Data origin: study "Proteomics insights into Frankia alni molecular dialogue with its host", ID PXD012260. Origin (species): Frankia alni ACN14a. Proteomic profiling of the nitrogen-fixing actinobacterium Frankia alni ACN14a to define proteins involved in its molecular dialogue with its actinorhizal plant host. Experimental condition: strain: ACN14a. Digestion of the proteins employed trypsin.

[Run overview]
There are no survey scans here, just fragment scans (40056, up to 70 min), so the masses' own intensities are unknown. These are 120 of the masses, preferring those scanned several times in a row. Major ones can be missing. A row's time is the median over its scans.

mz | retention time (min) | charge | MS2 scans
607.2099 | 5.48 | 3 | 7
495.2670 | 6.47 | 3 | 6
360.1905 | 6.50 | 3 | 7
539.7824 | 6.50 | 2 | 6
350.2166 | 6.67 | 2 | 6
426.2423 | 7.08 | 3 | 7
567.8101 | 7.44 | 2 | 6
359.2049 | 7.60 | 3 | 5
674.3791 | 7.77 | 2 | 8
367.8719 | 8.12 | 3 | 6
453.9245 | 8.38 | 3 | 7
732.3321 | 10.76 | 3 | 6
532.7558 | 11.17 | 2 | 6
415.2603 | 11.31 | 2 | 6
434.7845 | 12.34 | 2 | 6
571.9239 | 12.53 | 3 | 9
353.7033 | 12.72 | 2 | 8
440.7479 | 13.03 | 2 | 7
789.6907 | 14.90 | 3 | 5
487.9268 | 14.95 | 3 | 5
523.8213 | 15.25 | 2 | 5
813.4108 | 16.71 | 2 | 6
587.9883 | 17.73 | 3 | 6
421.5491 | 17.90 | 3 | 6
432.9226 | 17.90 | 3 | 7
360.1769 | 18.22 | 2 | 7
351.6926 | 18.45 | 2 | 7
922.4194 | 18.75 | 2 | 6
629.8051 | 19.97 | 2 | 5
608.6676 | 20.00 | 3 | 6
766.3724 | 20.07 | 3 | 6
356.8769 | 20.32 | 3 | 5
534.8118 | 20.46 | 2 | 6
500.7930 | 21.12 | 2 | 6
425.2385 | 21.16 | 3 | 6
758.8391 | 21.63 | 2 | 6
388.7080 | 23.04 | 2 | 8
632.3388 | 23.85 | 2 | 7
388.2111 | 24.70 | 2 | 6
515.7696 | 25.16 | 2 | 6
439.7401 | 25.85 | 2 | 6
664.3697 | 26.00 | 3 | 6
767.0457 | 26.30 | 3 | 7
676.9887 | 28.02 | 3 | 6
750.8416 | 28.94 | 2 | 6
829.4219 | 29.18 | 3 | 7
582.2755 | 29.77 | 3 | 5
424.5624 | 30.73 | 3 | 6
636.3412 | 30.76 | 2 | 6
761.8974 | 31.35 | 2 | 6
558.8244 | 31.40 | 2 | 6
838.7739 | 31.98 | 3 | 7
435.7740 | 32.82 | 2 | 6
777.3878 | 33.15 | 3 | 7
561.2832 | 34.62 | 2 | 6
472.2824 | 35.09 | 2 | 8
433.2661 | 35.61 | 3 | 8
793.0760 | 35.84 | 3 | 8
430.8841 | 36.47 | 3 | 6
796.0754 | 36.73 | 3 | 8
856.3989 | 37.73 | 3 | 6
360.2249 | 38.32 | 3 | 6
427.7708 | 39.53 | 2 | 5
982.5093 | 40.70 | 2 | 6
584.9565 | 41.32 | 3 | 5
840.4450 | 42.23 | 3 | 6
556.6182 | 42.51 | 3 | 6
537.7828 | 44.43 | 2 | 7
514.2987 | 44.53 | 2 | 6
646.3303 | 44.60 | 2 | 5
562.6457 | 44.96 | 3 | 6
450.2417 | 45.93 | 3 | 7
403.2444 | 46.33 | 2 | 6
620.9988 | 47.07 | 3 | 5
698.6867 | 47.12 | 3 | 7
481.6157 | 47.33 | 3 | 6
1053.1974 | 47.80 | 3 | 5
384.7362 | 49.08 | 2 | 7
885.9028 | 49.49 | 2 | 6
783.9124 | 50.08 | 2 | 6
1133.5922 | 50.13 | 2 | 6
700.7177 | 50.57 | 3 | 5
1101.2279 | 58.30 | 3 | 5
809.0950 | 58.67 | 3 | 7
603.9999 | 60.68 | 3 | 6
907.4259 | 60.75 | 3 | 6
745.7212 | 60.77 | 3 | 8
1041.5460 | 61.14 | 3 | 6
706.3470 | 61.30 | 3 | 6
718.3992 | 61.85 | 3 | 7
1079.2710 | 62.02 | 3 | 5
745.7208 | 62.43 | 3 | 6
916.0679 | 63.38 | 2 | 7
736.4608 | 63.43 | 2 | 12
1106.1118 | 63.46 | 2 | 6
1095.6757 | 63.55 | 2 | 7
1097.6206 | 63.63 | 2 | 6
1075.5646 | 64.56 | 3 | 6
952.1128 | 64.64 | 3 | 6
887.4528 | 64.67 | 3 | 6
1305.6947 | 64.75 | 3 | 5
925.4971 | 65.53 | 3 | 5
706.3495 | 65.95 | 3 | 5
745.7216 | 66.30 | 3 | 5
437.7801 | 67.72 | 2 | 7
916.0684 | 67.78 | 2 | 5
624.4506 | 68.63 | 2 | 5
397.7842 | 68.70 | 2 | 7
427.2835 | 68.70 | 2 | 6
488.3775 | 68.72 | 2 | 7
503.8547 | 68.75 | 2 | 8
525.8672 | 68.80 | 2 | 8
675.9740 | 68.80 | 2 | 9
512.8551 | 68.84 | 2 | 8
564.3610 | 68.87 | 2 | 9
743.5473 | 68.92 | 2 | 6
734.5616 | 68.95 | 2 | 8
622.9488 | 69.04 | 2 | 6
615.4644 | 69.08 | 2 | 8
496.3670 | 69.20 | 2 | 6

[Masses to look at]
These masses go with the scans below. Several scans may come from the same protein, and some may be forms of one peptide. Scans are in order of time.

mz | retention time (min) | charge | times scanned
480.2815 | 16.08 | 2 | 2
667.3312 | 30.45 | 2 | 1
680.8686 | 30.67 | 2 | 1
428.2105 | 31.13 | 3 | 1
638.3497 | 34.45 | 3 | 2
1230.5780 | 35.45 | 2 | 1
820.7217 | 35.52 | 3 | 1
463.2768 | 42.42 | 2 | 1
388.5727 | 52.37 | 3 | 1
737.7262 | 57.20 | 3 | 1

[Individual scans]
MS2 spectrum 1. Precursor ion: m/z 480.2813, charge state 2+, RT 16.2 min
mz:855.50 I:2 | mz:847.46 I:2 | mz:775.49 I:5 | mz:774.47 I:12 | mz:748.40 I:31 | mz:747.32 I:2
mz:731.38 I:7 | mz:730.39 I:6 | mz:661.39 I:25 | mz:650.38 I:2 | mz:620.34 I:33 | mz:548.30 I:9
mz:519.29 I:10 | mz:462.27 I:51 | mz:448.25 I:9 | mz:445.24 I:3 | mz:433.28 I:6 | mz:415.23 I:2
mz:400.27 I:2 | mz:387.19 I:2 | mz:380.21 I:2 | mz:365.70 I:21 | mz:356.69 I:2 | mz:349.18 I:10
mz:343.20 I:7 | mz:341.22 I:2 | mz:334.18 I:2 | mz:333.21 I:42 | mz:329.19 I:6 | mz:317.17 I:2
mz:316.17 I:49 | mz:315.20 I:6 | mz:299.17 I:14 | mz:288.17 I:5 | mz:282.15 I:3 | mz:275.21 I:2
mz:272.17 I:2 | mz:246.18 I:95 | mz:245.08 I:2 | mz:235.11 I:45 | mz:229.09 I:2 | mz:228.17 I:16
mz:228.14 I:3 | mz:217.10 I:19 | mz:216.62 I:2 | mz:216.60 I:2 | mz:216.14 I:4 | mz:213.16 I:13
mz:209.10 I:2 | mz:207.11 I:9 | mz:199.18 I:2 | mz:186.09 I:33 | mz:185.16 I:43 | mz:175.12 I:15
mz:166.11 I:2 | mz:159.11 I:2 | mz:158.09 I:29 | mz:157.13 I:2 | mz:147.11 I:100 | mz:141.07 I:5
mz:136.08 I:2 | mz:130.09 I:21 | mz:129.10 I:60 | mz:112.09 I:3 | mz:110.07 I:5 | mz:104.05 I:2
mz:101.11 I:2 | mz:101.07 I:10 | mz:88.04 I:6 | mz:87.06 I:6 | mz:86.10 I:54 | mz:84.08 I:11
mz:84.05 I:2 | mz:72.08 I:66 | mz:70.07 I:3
Assignment: NAILDASKK (high)
Source protein: HTH-type transcriptional regulator (FRAAL3562, Q0RJV5)
Fragment assignments: y_1 = 147.11 | y_2 = 275.21 | y_4 = 433.28 | y_5 = 548.30 | y_6 = 661.39 | y_7 = 774.47 | b_2 = 186.09 | b_3 = 299.17 | y_1-H2O = 129.10 | y_1-NH3 = 130.09 | b_3-NH3 = 282.15 | a_1 = 87.06 | a_2 = 158.09 | immonium K-NH3 = 84.08 | immonium L/I = 86.10 | immonium D = 88.04 | immonium K = 101.11
Probably co-isolated: IVQTAVSSR/2 at m/z 480.78, with y_1 = 175.12 | b_2 = 213.16 | b_3 = 341.22 | y_3 = 349.18 | y_4 = 448.25 | y_5 = 519.29 | y_6 = 620.34 | y_7 = 748.40 | y_8 = 847.46

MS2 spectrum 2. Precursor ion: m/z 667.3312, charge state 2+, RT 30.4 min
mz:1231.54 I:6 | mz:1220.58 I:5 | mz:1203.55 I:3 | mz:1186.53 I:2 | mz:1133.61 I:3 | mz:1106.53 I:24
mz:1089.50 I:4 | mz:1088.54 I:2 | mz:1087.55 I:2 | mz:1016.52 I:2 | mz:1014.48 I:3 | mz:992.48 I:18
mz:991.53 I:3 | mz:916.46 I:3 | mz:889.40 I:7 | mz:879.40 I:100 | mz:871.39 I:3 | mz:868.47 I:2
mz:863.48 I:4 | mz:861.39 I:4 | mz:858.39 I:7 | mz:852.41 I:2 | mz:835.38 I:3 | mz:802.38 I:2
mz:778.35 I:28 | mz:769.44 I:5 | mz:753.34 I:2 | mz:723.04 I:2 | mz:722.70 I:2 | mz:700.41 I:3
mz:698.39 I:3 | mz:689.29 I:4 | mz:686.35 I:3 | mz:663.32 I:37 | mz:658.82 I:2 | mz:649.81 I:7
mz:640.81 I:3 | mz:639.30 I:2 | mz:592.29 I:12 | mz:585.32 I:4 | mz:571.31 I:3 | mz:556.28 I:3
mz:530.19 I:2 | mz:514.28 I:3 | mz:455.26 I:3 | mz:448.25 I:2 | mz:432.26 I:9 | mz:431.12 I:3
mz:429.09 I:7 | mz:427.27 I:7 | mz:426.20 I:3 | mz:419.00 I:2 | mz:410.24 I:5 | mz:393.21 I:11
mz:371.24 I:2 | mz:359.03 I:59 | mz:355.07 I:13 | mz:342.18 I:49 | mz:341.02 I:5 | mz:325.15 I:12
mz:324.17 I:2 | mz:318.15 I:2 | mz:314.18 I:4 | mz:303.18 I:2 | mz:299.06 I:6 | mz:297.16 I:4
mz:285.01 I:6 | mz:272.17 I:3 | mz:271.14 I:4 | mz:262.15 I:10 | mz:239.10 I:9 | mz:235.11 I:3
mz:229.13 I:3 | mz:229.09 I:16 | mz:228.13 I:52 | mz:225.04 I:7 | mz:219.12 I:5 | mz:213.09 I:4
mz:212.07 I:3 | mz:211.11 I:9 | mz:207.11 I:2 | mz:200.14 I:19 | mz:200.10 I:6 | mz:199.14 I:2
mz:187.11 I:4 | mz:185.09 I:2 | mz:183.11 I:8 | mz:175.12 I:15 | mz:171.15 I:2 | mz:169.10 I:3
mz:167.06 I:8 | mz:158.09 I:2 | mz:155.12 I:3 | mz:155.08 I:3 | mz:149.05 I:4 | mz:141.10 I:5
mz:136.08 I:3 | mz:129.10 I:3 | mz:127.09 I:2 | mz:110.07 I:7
Assignment: INNITDAC[+57.0215]GISR (high)
Source protein: HTH-type transcriptional regulator (FRAAL3562, Q0RJV5)
Fragment assignments: y_1 = 175.12 | y_2 = 262.15 | y_4 = 432.26 | y_5 = 592.29 | y_6 = 663.32 | y_7 = 778.35 | y_8 = 879.40 | y_9 = 992.48 | y_10 = 1106.53 | y_11 = 1220.58 | b_2 = 228.13 | b_3 = 342.18 | b_4 = 455.26 | y_1-NH3 = 158.09 | y_8-H2O = 861.39 | y_10-NH3 = 1089.50 | y_11-NH3 = 1203.55 | b_2-NH3 = 211.11 | b_3-H2O = 324.17 | b_3-NH3 = 325.15 | a_2 = 200.14 | a_3 = 314.18 | a_4 = 427.27 | prec-NH3++ = 658.82 | NN internal = 229.09

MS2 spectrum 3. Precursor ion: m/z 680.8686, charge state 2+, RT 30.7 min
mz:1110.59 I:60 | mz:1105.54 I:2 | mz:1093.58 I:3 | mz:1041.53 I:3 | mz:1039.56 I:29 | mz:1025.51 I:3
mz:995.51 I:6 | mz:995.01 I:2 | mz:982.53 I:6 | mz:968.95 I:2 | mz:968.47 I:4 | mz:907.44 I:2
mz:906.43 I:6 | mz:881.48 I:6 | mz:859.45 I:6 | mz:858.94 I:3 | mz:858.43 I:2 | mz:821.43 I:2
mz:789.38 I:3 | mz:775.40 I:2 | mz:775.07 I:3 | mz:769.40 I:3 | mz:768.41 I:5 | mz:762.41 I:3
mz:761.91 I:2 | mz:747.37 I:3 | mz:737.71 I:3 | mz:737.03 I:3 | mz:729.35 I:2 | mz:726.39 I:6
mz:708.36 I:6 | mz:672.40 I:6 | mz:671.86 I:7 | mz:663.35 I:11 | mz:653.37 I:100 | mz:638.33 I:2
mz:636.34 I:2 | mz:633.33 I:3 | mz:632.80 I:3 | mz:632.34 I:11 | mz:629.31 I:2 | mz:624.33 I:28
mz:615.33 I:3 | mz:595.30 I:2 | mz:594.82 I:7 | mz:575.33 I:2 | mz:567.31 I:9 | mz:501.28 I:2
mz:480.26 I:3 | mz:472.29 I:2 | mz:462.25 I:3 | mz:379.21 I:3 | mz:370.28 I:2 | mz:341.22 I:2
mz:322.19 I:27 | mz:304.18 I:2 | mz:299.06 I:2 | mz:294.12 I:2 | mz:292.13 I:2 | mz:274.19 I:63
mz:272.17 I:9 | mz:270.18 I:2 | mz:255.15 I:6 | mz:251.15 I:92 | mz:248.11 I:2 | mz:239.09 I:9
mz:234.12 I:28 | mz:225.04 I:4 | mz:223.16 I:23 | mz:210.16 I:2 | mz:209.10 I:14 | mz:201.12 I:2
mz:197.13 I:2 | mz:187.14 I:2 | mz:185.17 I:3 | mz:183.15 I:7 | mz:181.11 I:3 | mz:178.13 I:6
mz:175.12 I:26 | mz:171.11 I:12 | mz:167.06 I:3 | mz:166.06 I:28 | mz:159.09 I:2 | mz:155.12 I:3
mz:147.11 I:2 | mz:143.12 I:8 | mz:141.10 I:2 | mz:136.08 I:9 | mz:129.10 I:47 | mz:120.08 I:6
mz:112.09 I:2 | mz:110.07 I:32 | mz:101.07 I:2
Assignment: LHAGTIDPNGLPR (high)
Source protein: Riboflavin synthase (ribC, Q0RF93)
Fragment assignments: y_1 = 175.12 | y_2 = 272.17 | y_6 = 653.37 | y_7 = 768.41 | y_8 = 881.48 | y_9 = 982.53 | y_10 = 1039.56 | y_11 = 1110.59 | y_12++ = 624.33 | b_2 = 251.15 | b_3 = 322.19 | b_4 = 379.21 | b_5 = 480.26 | b_7 = 708.36 | y_2-NH3 = 255.15 | y_6-NH3 = 636.34 | y_11-NH3 = 1093.58 | y_12-H2O++ = 615.33 | b_3-H2O = 304.18 | b_5-H2O = 462.25 | b_6-H2O = 575.33 | a_2 = 223.16 | prec-H2O++ = 671.86 | GL-CO internal = 143.12 | GL internal = 171.11 | HA-CO internal = 181.11 | HA internal = 209.10 | immonium H = 110.07 | immonium R-NH3 = 112.09

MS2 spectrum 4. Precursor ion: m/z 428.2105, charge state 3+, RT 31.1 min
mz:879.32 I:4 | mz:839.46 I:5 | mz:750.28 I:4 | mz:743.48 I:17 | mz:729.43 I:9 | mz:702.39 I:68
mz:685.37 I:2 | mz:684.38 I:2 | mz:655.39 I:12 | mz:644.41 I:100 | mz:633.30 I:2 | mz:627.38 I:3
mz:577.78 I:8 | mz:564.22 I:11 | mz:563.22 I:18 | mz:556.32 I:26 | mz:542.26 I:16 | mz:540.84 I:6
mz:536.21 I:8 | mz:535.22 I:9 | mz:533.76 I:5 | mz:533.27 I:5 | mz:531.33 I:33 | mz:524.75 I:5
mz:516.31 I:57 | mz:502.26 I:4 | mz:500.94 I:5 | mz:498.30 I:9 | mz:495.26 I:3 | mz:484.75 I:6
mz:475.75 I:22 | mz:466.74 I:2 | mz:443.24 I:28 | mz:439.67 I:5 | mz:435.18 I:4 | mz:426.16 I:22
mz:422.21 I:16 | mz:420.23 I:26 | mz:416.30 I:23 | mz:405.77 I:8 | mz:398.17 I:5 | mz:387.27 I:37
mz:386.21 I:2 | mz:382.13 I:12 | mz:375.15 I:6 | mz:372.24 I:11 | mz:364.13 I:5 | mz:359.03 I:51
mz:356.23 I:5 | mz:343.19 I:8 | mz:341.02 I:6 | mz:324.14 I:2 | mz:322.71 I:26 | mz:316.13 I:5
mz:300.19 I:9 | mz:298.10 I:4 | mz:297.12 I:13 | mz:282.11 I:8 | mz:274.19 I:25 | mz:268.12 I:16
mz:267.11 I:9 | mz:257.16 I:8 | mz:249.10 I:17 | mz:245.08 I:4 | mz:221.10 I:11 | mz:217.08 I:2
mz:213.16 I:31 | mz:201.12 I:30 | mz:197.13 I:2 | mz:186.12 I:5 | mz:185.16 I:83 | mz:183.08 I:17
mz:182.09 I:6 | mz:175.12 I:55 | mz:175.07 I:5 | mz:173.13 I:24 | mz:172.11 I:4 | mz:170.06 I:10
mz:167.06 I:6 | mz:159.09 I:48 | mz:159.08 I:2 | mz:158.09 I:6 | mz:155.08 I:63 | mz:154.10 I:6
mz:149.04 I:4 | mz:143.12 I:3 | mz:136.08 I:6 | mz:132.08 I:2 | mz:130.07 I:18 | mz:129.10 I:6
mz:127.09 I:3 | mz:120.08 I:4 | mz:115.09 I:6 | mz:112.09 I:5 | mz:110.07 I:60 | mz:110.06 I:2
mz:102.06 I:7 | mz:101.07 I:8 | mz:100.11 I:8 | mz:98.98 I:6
Assignment: QADEHWEIVR (high)
Source protein: Riboflavin synthase (ribC, Q0RF93)
Fragment assignments: y_1 = 175.12 | y_2 = 274.19 | y_3 = 387.27 | y_4 = 516.31 | y_5 = 702.39 | y_6 = 839.46 | y_6++ = 420.23 | y_7++ = 484.75 | y_8++ = 542.26 | y_9++ = 577.78 | y_1-NH3 = 158.09 | y_2-NH3 = 257.16 | y_4-H2O = 498.30 | y_5-H2O = 684.38 | y_5-NH3++ = 343.19 | y_7-H2O++ = 475.75 | b_2-H2O = 182.09 | b_2-NH3 = 183.08 | b_3-H2O = 297.12 | b_3-NH3 = 298.10 | b_4-H2O = 426.16 | b_5-H2O = 563.22 | b_5-H2O++ = 282.11 | b_6-NH3 = 750.28 | b_6-H2O++ = 375.15 | b_7-NH3 = 879.32 | b_7-H2O++ = 439.67 | a_1 = 101.07 | a_2 = 172.11 | prec-H2O+++ = 422.21 | DE-CO internal = 217.08 | DE internal = 245.08 | EH-H2O internal = 249.10 | EH internal = 267.11 | WE internal = 316.13 | HW internal = 324.14 | DEH-H2O internal = 364.13 | DEH internal = 382.13 | immonium E = 102.06 | immonium H = 110.07 | immonium R-NH3 = 112.09 | immonium W = 159.09
Probably co-isolated: LVIDLKR/2 at m/z 428.78, with b_2 = 213.16 | y_3 = 416.30 | y_4 = 531.33 | y_5 = 644.41 | y_6 = 743.48

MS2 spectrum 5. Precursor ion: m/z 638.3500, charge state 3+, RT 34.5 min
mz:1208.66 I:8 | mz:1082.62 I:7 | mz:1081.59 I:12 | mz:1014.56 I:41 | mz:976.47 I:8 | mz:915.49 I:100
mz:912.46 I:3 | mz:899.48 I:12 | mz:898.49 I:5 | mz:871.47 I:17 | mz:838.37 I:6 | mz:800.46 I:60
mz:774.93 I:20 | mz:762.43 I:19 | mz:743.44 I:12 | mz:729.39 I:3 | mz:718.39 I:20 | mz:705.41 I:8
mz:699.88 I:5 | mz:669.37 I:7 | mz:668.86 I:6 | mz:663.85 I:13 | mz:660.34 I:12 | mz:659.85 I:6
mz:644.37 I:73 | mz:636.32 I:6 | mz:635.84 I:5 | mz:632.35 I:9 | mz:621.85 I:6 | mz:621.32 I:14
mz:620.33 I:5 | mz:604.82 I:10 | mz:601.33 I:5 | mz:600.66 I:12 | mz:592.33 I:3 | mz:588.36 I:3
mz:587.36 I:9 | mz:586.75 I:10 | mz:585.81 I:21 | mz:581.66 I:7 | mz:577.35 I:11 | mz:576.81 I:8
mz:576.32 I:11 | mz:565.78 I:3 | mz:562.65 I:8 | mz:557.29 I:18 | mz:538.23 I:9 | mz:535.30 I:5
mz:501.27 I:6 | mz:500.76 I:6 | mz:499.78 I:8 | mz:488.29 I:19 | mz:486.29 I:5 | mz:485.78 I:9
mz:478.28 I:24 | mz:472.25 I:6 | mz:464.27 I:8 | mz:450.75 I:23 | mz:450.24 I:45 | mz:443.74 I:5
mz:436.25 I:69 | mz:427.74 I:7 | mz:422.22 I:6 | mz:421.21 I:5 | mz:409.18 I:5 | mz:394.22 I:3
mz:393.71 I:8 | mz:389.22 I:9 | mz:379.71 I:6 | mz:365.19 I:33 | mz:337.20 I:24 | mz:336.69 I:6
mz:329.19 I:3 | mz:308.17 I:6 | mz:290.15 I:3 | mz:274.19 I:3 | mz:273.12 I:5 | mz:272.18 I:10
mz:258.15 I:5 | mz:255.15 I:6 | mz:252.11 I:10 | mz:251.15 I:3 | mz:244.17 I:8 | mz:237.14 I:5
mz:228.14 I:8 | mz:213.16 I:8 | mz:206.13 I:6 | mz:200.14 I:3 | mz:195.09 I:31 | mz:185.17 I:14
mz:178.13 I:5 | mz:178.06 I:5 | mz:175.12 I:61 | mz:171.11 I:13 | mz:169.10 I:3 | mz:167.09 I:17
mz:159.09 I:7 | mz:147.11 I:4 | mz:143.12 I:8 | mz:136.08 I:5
Assignment: LGGHLVQGHVDGVGVVVDR (high)
Source protein: Riboflavin synthase (ribC, Q0RF93)
Fragment assignments: y_1 = 175.12 | y_2 = 290.15 | y_3 = 389.22 | y_4 = 488.29 | y_6 = 644.37 | y_7 = 743.44 | y_8 = 800.46 | y_9 = 915.49 | y_10 = 1014.56 | y_11++ = 576.32 | y_12 = 1208.66 | y_12++ = 604.82 | y_13++ = 668.86 | y_14++ = 718.39 | y_15++ = 774.93 | y_16+++ = 562.65 | y_18+++ = 600.66 | b_2 = 171.11 | b_3 = 228.14 | b_4 = 365.19 | b_5 = 478.28 | b_6 = 577.35 | b_7 = 705.41 | b_8 = 762.43 | b_9 = 899.48 | b_9++ = 450.24 | b_10++ = 499.78 | b_11++ = 557.29 | b_12++ = 585.81 | b_14++ = 663.85 | y_2-NH3 = 273.12 | y_13-H2O++ = 659.85 | y_13-NH3++ = 660.34 | b_12-H2O++ = 576.81 | a_2 = 143.12 | a_3 = 200.14 | a_4 = 337.20 | prec-H2O+++ = 632.35 | GH-CO internal = 167.09 | LV-CO internal = 185.17 | GH internal = 195.09 | LV internal = 213.16 | HV internal = 237.14 | HL internal = 251.15 | GGH internal = 252.11 | GHL internal = 308.17 | GHVD internal = 409.18 | VQGH internal = 422.22

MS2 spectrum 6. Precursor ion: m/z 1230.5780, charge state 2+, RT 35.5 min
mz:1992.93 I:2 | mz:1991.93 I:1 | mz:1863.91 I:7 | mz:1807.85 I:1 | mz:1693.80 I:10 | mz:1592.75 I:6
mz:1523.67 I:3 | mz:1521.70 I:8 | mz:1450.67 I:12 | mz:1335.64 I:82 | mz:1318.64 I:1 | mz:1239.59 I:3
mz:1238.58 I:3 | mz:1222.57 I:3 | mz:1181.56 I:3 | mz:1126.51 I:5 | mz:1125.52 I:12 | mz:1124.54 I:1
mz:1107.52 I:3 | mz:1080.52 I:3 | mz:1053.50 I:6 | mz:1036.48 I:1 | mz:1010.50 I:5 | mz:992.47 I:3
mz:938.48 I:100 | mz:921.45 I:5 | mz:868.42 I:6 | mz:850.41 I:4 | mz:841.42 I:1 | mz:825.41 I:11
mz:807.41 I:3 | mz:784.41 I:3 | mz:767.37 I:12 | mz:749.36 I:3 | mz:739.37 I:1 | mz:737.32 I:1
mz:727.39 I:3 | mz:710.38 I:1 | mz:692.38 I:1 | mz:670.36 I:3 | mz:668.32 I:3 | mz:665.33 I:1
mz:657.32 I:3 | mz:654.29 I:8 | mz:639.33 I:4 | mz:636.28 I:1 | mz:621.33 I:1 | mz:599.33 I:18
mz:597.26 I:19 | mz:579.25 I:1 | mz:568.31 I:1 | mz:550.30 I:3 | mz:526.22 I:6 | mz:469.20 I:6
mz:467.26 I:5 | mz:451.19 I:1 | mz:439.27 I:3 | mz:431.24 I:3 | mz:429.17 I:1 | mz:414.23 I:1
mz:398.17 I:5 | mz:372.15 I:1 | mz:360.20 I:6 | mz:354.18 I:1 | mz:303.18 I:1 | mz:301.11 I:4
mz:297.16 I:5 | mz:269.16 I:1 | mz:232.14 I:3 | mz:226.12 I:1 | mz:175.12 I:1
Assignment: AGGDPAGAGLTAADPGGADPGGGAPAAGAGR (high)
Source protein: Riboflavin synthase (ribC, Q0RF93)
Fragment assignments: y_1 = 175.12 | y_2 = 232.14 | y_3 = 303.18 | y_4 = 360.20 | y_5 = 431.24 | y_7 = 599.33 | y_8 = 670.36 | y_9 = 727.39 | y_10 = 784.41 | y_11 = 841.42 | y_12 = 938.48 | y_13 = 1053.50 | y_14 = 1124.54 | y_15 = 1181.56 | y_16 = 1238.58 | y_17 = 1335.64 | y_17++ = 668.32 | y_18 = 1450.67 | y_19 = 1521.70 | y_20 = 1592.75 | y_21 = 1693.80 | y_23 = 1863.91 | y_25 = 1991.93 | y_27++ = 1080.52 | b_4 = 301.11 | b_5 = 398.17 | b_6 = 469.20 | b_7 = 526.22 | b_8 = 597.26 | b_9 = 654.29 | b_10 = 767.37 | b_11 = 868.42 | b_13 = 1010.50 | b_14 = 1125.52 | b_15 = 1222.57 | y_13-NH3 = 1036.48 | y_17-NH3 = 1318.64 | b_6-H2O = 451.19 | b_8-H2O = 579.25 | b_9-H2O = 636.28 | b_10-H2O = 749.36 | b_11-H2O = 850.41 | b_12-H2O = 921.45 | b_13-H2O = 992.47 | b_14-H2O = 1107.52 | a_10 = 739.37 | PAG internal = 226.12 | PAGA internal = 297.16 | PAGAG internal = 354.18 | PAGAGL internal = 467.26 | y_16 M+1 = 1239.59 | y_25 M+1 = 1992.93

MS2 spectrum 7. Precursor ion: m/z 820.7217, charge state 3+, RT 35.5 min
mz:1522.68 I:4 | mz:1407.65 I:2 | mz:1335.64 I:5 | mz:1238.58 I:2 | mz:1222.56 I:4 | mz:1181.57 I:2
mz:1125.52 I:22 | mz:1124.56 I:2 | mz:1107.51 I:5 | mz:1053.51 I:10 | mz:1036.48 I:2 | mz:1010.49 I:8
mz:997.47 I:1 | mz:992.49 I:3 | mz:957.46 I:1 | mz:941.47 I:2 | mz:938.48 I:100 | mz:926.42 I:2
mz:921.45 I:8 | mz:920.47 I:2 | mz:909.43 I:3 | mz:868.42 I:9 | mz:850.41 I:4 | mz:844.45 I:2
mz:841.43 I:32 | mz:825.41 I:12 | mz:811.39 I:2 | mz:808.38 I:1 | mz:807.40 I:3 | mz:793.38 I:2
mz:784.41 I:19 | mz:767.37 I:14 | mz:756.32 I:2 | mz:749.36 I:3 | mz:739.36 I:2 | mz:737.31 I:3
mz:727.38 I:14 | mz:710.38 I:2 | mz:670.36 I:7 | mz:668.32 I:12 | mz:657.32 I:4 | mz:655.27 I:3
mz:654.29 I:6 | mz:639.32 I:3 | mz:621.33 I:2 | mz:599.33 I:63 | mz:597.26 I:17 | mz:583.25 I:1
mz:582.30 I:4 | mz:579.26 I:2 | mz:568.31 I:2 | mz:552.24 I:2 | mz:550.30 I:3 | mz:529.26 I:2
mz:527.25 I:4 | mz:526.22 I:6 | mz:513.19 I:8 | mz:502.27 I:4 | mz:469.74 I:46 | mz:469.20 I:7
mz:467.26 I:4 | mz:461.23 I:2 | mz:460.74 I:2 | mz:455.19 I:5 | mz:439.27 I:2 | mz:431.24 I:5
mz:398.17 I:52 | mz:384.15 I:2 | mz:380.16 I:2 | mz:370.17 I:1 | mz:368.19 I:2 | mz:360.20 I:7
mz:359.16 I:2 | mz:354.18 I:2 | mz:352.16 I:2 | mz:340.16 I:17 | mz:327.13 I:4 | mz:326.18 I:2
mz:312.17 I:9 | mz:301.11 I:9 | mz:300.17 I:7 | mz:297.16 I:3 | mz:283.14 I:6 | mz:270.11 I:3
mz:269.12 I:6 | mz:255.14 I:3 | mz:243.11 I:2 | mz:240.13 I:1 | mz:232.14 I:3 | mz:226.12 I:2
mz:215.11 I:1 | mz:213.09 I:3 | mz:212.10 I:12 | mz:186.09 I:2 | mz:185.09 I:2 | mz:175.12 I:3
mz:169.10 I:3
Same neutral mass as scan 6, in a different charge state and at about the same time. Shared peaks include scan 6's y_10, y_11, y_12, y_13, y_15, y_16, y_17 and y_17++.
Assignment: AGGDPAGAGLTAADPGGADPGGGAPAAGAGR (high)
Source protein: Riboflavin synthase (ribC, Q0RF93)
Fragment assignments: y_1 = 175.12 | y_2 = 232.14 | y_4 = 360.20 | y_5 = 431.24 | y_6 = 502.27 | y_7 = 599.33 | y_7++ = 300.17 | y_8 = 670.36 | y_9 = 727.38 | y_10 = 784.41 | y_11 = 841.43 | y_12 = 938.48 | y_12++ = 469.74 | y_13 = 1053.51 | y_13++ = 527.25 | y_15 = 1181.57 | y_16 = 1238.58 | y_17 = 1335.64 | y_17++ = 668.32 | b_3 = 186.09 | b_4 = 301.11 | b_5 = 398.17 | b_6 = 469.20 | b_7 = 526.22 | b_8 = 597.26 | b_9 = 654.29 | b_10 = 767.37 | b_11 = 868.42 | b_13 = 1010.49 | b_14 = 1125.52 | b_15 = 1222.56 | b_18 = 1407.65 | b_19 = 1522.68 | y_2-NH3 = 215.11 | y_7-NH3 = 582.30 | y_12-NH3++ = 461.23 | y_13-NH3 = 1036.48 | b_5-H2O = 380.16 | b_10-H2O = 749.36 | b_11-H2O = 850.41 | b_12-H2O = 921.45 | b_13-H2O = 992.49 | b_14-H2O = 1107.51 | a_5 = 370.17 | PA internal = 169.10 | DP-CO internal = 185.09 | PGG internal = 212.10 | DP internal = 213.09 | PAG internal = 226.12 | APA internal = 240.13 | GGGA internal = 243.11 | PGGG internal = 269.12 | GDP internal = 270.11 | PGGA internal = 283.14 | PAGA internal = 297.16 | GGDP internal = 327.13 | PGGGA internal = 340.16 | PAGAG internal = 354.18 | TAAD internal = 359.16 | PAAGA internal = 368.19 | PAGAGL internal = 467.26

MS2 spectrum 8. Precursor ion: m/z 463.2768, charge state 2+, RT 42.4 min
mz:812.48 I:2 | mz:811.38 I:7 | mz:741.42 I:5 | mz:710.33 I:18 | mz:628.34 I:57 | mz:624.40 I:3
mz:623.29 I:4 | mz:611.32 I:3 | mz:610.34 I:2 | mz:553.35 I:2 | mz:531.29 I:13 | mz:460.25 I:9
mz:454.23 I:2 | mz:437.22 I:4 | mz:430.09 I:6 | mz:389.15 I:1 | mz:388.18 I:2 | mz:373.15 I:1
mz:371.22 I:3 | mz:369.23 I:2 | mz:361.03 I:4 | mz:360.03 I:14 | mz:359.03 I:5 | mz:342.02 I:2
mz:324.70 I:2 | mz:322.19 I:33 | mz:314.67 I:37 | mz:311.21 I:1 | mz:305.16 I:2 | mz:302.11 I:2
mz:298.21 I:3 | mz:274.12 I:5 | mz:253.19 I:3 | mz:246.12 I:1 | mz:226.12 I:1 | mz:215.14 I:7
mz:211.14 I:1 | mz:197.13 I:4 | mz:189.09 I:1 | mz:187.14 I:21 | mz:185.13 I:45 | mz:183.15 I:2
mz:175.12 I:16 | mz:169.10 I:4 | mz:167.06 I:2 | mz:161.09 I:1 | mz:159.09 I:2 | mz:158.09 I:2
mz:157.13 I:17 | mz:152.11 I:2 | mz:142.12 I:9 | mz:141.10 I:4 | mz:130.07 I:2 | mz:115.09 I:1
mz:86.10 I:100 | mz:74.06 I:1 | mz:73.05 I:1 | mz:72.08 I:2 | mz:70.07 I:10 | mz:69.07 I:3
Assignment: IALPAGLDR (high)
Source protein: Riboflavin synthase (ribC, Q0RF93)
Fragment assignments: y_1 = 175.12 | y_4 = 460.25 | y_5 = 531.29 | y_6 = 628.34 | y_6++ = 314.67 | y_7 = 741.42 | y_7++ = 371.22 | b_2 = 185.13 | b_3 = 298.21 | y_1-NH3 = 158.09 | y_6-H2O = 610.34 | y_6-NH3 = 611.32 | a_2 = 157.13 | PA-CO internal = 141.10 | PA internal = 169.10 | LP-CO internal = 183.15 | LP internal = 211.14 | PAG internal = 226.12 | PAGLD internal = 454.23 | immonium P = 70.07 | immonium L/I = 86.10
Probably co-isolated: ITSWDFR/2 at m/z 462.73, with b_2 = 215.14 | y_2 = 322.19 | y_3 = 437.22 | y_4 = 623.29 | y_5 = 710.33 | y_6 = 811.38

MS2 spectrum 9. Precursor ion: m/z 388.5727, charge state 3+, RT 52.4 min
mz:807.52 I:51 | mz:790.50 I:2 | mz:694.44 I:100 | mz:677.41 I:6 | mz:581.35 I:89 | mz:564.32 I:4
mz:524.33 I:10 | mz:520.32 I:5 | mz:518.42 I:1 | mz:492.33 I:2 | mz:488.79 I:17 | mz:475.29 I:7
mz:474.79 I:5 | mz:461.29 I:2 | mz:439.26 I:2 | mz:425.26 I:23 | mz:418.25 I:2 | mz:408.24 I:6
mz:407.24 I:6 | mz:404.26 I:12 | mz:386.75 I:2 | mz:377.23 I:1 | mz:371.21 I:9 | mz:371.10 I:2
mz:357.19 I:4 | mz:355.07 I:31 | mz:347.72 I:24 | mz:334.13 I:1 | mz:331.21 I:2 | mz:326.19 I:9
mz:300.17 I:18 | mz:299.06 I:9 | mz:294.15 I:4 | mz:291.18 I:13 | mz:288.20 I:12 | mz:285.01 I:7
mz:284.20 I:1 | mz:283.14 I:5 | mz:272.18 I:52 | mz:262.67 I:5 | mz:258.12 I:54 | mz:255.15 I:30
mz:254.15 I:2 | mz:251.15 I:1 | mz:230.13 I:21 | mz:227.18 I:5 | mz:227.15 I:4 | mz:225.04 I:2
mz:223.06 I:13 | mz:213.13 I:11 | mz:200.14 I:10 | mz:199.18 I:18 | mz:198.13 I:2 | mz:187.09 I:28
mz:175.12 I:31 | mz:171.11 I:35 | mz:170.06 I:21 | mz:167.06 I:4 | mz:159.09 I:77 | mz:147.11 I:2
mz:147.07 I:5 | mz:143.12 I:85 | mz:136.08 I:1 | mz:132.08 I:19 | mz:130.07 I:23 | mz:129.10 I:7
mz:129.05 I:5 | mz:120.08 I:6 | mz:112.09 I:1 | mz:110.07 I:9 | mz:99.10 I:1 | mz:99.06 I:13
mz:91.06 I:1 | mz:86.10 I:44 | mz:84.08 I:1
Assignment: VAWLLGVHLR (high)
Source protein: HTH-type transcriptional regulator (FRAAL3562, Q0RJV5)
Fragment assignments: y_1 = 175.12 | y_2 = 288.20 | y_3 = 425.26 | y_3++ = 213.13 | y_4 = 524.33 | y_4++ = 262.67 | y_5 = 581.35 | y_5++ = 291.18 | y_6 = 694.44 | y_6++ = 347.72 | y_7 = 807.52 | y_7++ = 404.26 | b_2 = 171.11 | b_3 = 357.19 | y_3-NH3 = 408.24 | y_5-NH3 = 564.32 | y_6-NH3 = 677.41 | y_7-NH3 = 790.50 | y_8-NH3++ = 488.79 | a_2 = 143.12 | LL-CO internal = 199.18 | LL internal = 227.18 | AW-CO internal = 230.13 | HL internal = 251.15 | AW internal = 258.12 | WL-CO internal = 272.18 | LLG internal = 284.20 | GVH internal = 294.15 | WL internal = 300.17 | AWL internal = 371.21 | LGVH internal = 407.24 | immonium L/I = 86.10 | immonium H = 110.07 | immonium R-NH3 = 112.09 | immonium W = 159.09

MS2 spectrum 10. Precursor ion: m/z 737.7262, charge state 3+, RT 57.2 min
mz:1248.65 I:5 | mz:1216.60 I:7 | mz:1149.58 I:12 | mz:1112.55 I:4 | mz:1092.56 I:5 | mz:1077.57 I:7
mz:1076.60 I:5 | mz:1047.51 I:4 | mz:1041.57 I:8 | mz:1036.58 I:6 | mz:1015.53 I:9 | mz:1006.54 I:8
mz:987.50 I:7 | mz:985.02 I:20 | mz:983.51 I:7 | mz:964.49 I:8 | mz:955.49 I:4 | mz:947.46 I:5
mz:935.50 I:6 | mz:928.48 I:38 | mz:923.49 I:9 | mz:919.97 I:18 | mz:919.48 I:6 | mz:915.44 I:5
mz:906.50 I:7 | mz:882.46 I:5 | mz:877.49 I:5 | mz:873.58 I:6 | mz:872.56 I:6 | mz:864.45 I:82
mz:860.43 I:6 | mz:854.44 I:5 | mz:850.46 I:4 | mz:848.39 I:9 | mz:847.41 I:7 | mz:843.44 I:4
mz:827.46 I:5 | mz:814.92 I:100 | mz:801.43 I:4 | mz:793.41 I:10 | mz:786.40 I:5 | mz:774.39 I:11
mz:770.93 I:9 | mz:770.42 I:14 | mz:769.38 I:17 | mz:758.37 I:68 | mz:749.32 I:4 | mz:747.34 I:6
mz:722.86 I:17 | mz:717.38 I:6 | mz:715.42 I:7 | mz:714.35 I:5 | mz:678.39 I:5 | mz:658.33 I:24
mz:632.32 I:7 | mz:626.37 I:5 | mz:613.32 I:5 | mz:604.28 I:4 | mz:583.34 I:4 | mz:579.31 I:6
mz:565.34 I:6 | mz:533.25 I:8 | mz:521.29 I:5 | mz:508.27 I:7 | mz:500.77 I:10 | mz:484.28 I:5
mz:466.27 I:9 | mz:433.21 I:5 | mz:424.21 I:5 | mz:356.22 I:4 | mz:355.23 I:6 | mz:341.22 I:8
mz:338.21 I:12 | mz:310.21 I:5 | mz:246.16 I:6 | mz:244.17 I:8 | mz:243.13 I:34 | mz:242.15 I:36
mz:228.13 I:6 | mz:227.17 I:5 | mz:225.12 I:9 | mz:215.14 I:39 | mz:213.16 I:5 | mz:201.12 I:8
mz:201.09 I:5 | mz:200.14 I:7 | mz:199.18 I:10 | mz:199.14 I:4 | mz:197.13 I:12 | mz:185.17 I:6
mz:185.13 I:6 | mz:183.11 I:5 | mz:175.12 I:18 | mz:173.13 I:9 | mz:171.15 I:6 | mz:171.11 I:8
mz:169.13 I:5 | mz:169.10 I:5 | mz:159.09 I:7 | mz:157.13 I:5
Assignment: ELLQVIAEWETIPRPC[+57.0215]TR (high)
Source protein: HTH-type transcriptional regulator (FRAAL3562, Q0RJV5)
Fragment assignments: y_1 = 175.12 | y_4 = 533.25 | y_6 = 786.40 | y_8++ = 500.77 | y_10++ = 658.33 | y_11++ = 722.86 | y_12++ = 758.37 | y_13++ = 814.92 | y_14++ = 864.45 | y_15++ = 928.48 | y_16++ = 985.02 | y_17++ = 1041.57 | b_2 = 243.13 | b_3 = 356.22 | b_4 = 484.28 | b_5 = 583.34 | y_6-NH3 = 769.38 | y_7-NH3 = 882.46 | y_8-NH3 = 983.51 | y_9-NH3 = 1112.55 | y_11-NH3++ = 714.35 | y_15-H2O++ = 919.48 | y_15-NH3++ = 919.97 | b_2-H2O = 225.12 | b_3-H2O = 338.21 | b_4-H2O = 466.27 | b_5-H2O = 565.34 | a_2 = 215.14 | IA-CO internal = 157.13 | IA internal = 185.13 | VI-CO internal = 185.17 | LL-CO internal = 199.18 | QV-CO internal = 200.14 | AE internal = 201.09 | VI internal = 213.16 | LL internal = 227.17 | QV internal = 228.13 | LQ internal = 242.15 | LQV internal = 341.22 | LLQ internal = 355.23 | immonium W = 159.09

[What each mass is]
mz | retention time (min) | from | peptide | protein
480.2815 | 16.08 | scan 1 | NAILDASKK | HTH-type transcriptional regulator (Q0RJV5)
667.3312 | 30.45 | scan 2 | INNITDAC[+57.0215]GISR | HTH-type transcriptional regulator (Q0RJV5)
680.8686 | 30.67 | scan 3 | LHAGTIDPNGLPR | ribC
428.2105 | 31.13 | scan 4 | QADEHWEIVR | ribC
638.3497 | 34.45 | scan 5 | LGGHLVQGHVDGVGVVVDR | ribC
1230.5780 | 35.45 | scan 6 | AGGDPAGAGLTAADPGGADPGGGAPAAGAGR | ribC
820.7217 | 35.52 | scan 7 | AGGDPAGAGLTAADPGGADPGGGAPAAGAGR | ribC
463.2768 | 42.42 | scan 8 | IALPAGLDR | ribC
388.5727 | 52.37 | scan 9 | VAWLLGVHLR | HTH-type transcriptional regulator (Q0RJV5)
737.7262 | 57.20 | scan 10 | ELLQVIAEWETIPRPC[+57.0215]TR | HTH-type transcriptional regulator (Q0RJV5)

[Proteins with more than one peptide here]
- Scans 1, 2, 9 and 10: 4 peptides of HTH-type transcriptional regulator (FRAAL3562, Q0RJV5). These scans cover residues 46-54, 66-77, 101-118 and 162-171 of its 225 residues.
- Scans 3, 4, 5, 6, 7 and 8: 5 peptides of Riboflavin synthase (ribC, Q0RF93). These scans cover residues 45-75, 123-160 and 228-240 of its 240 residues.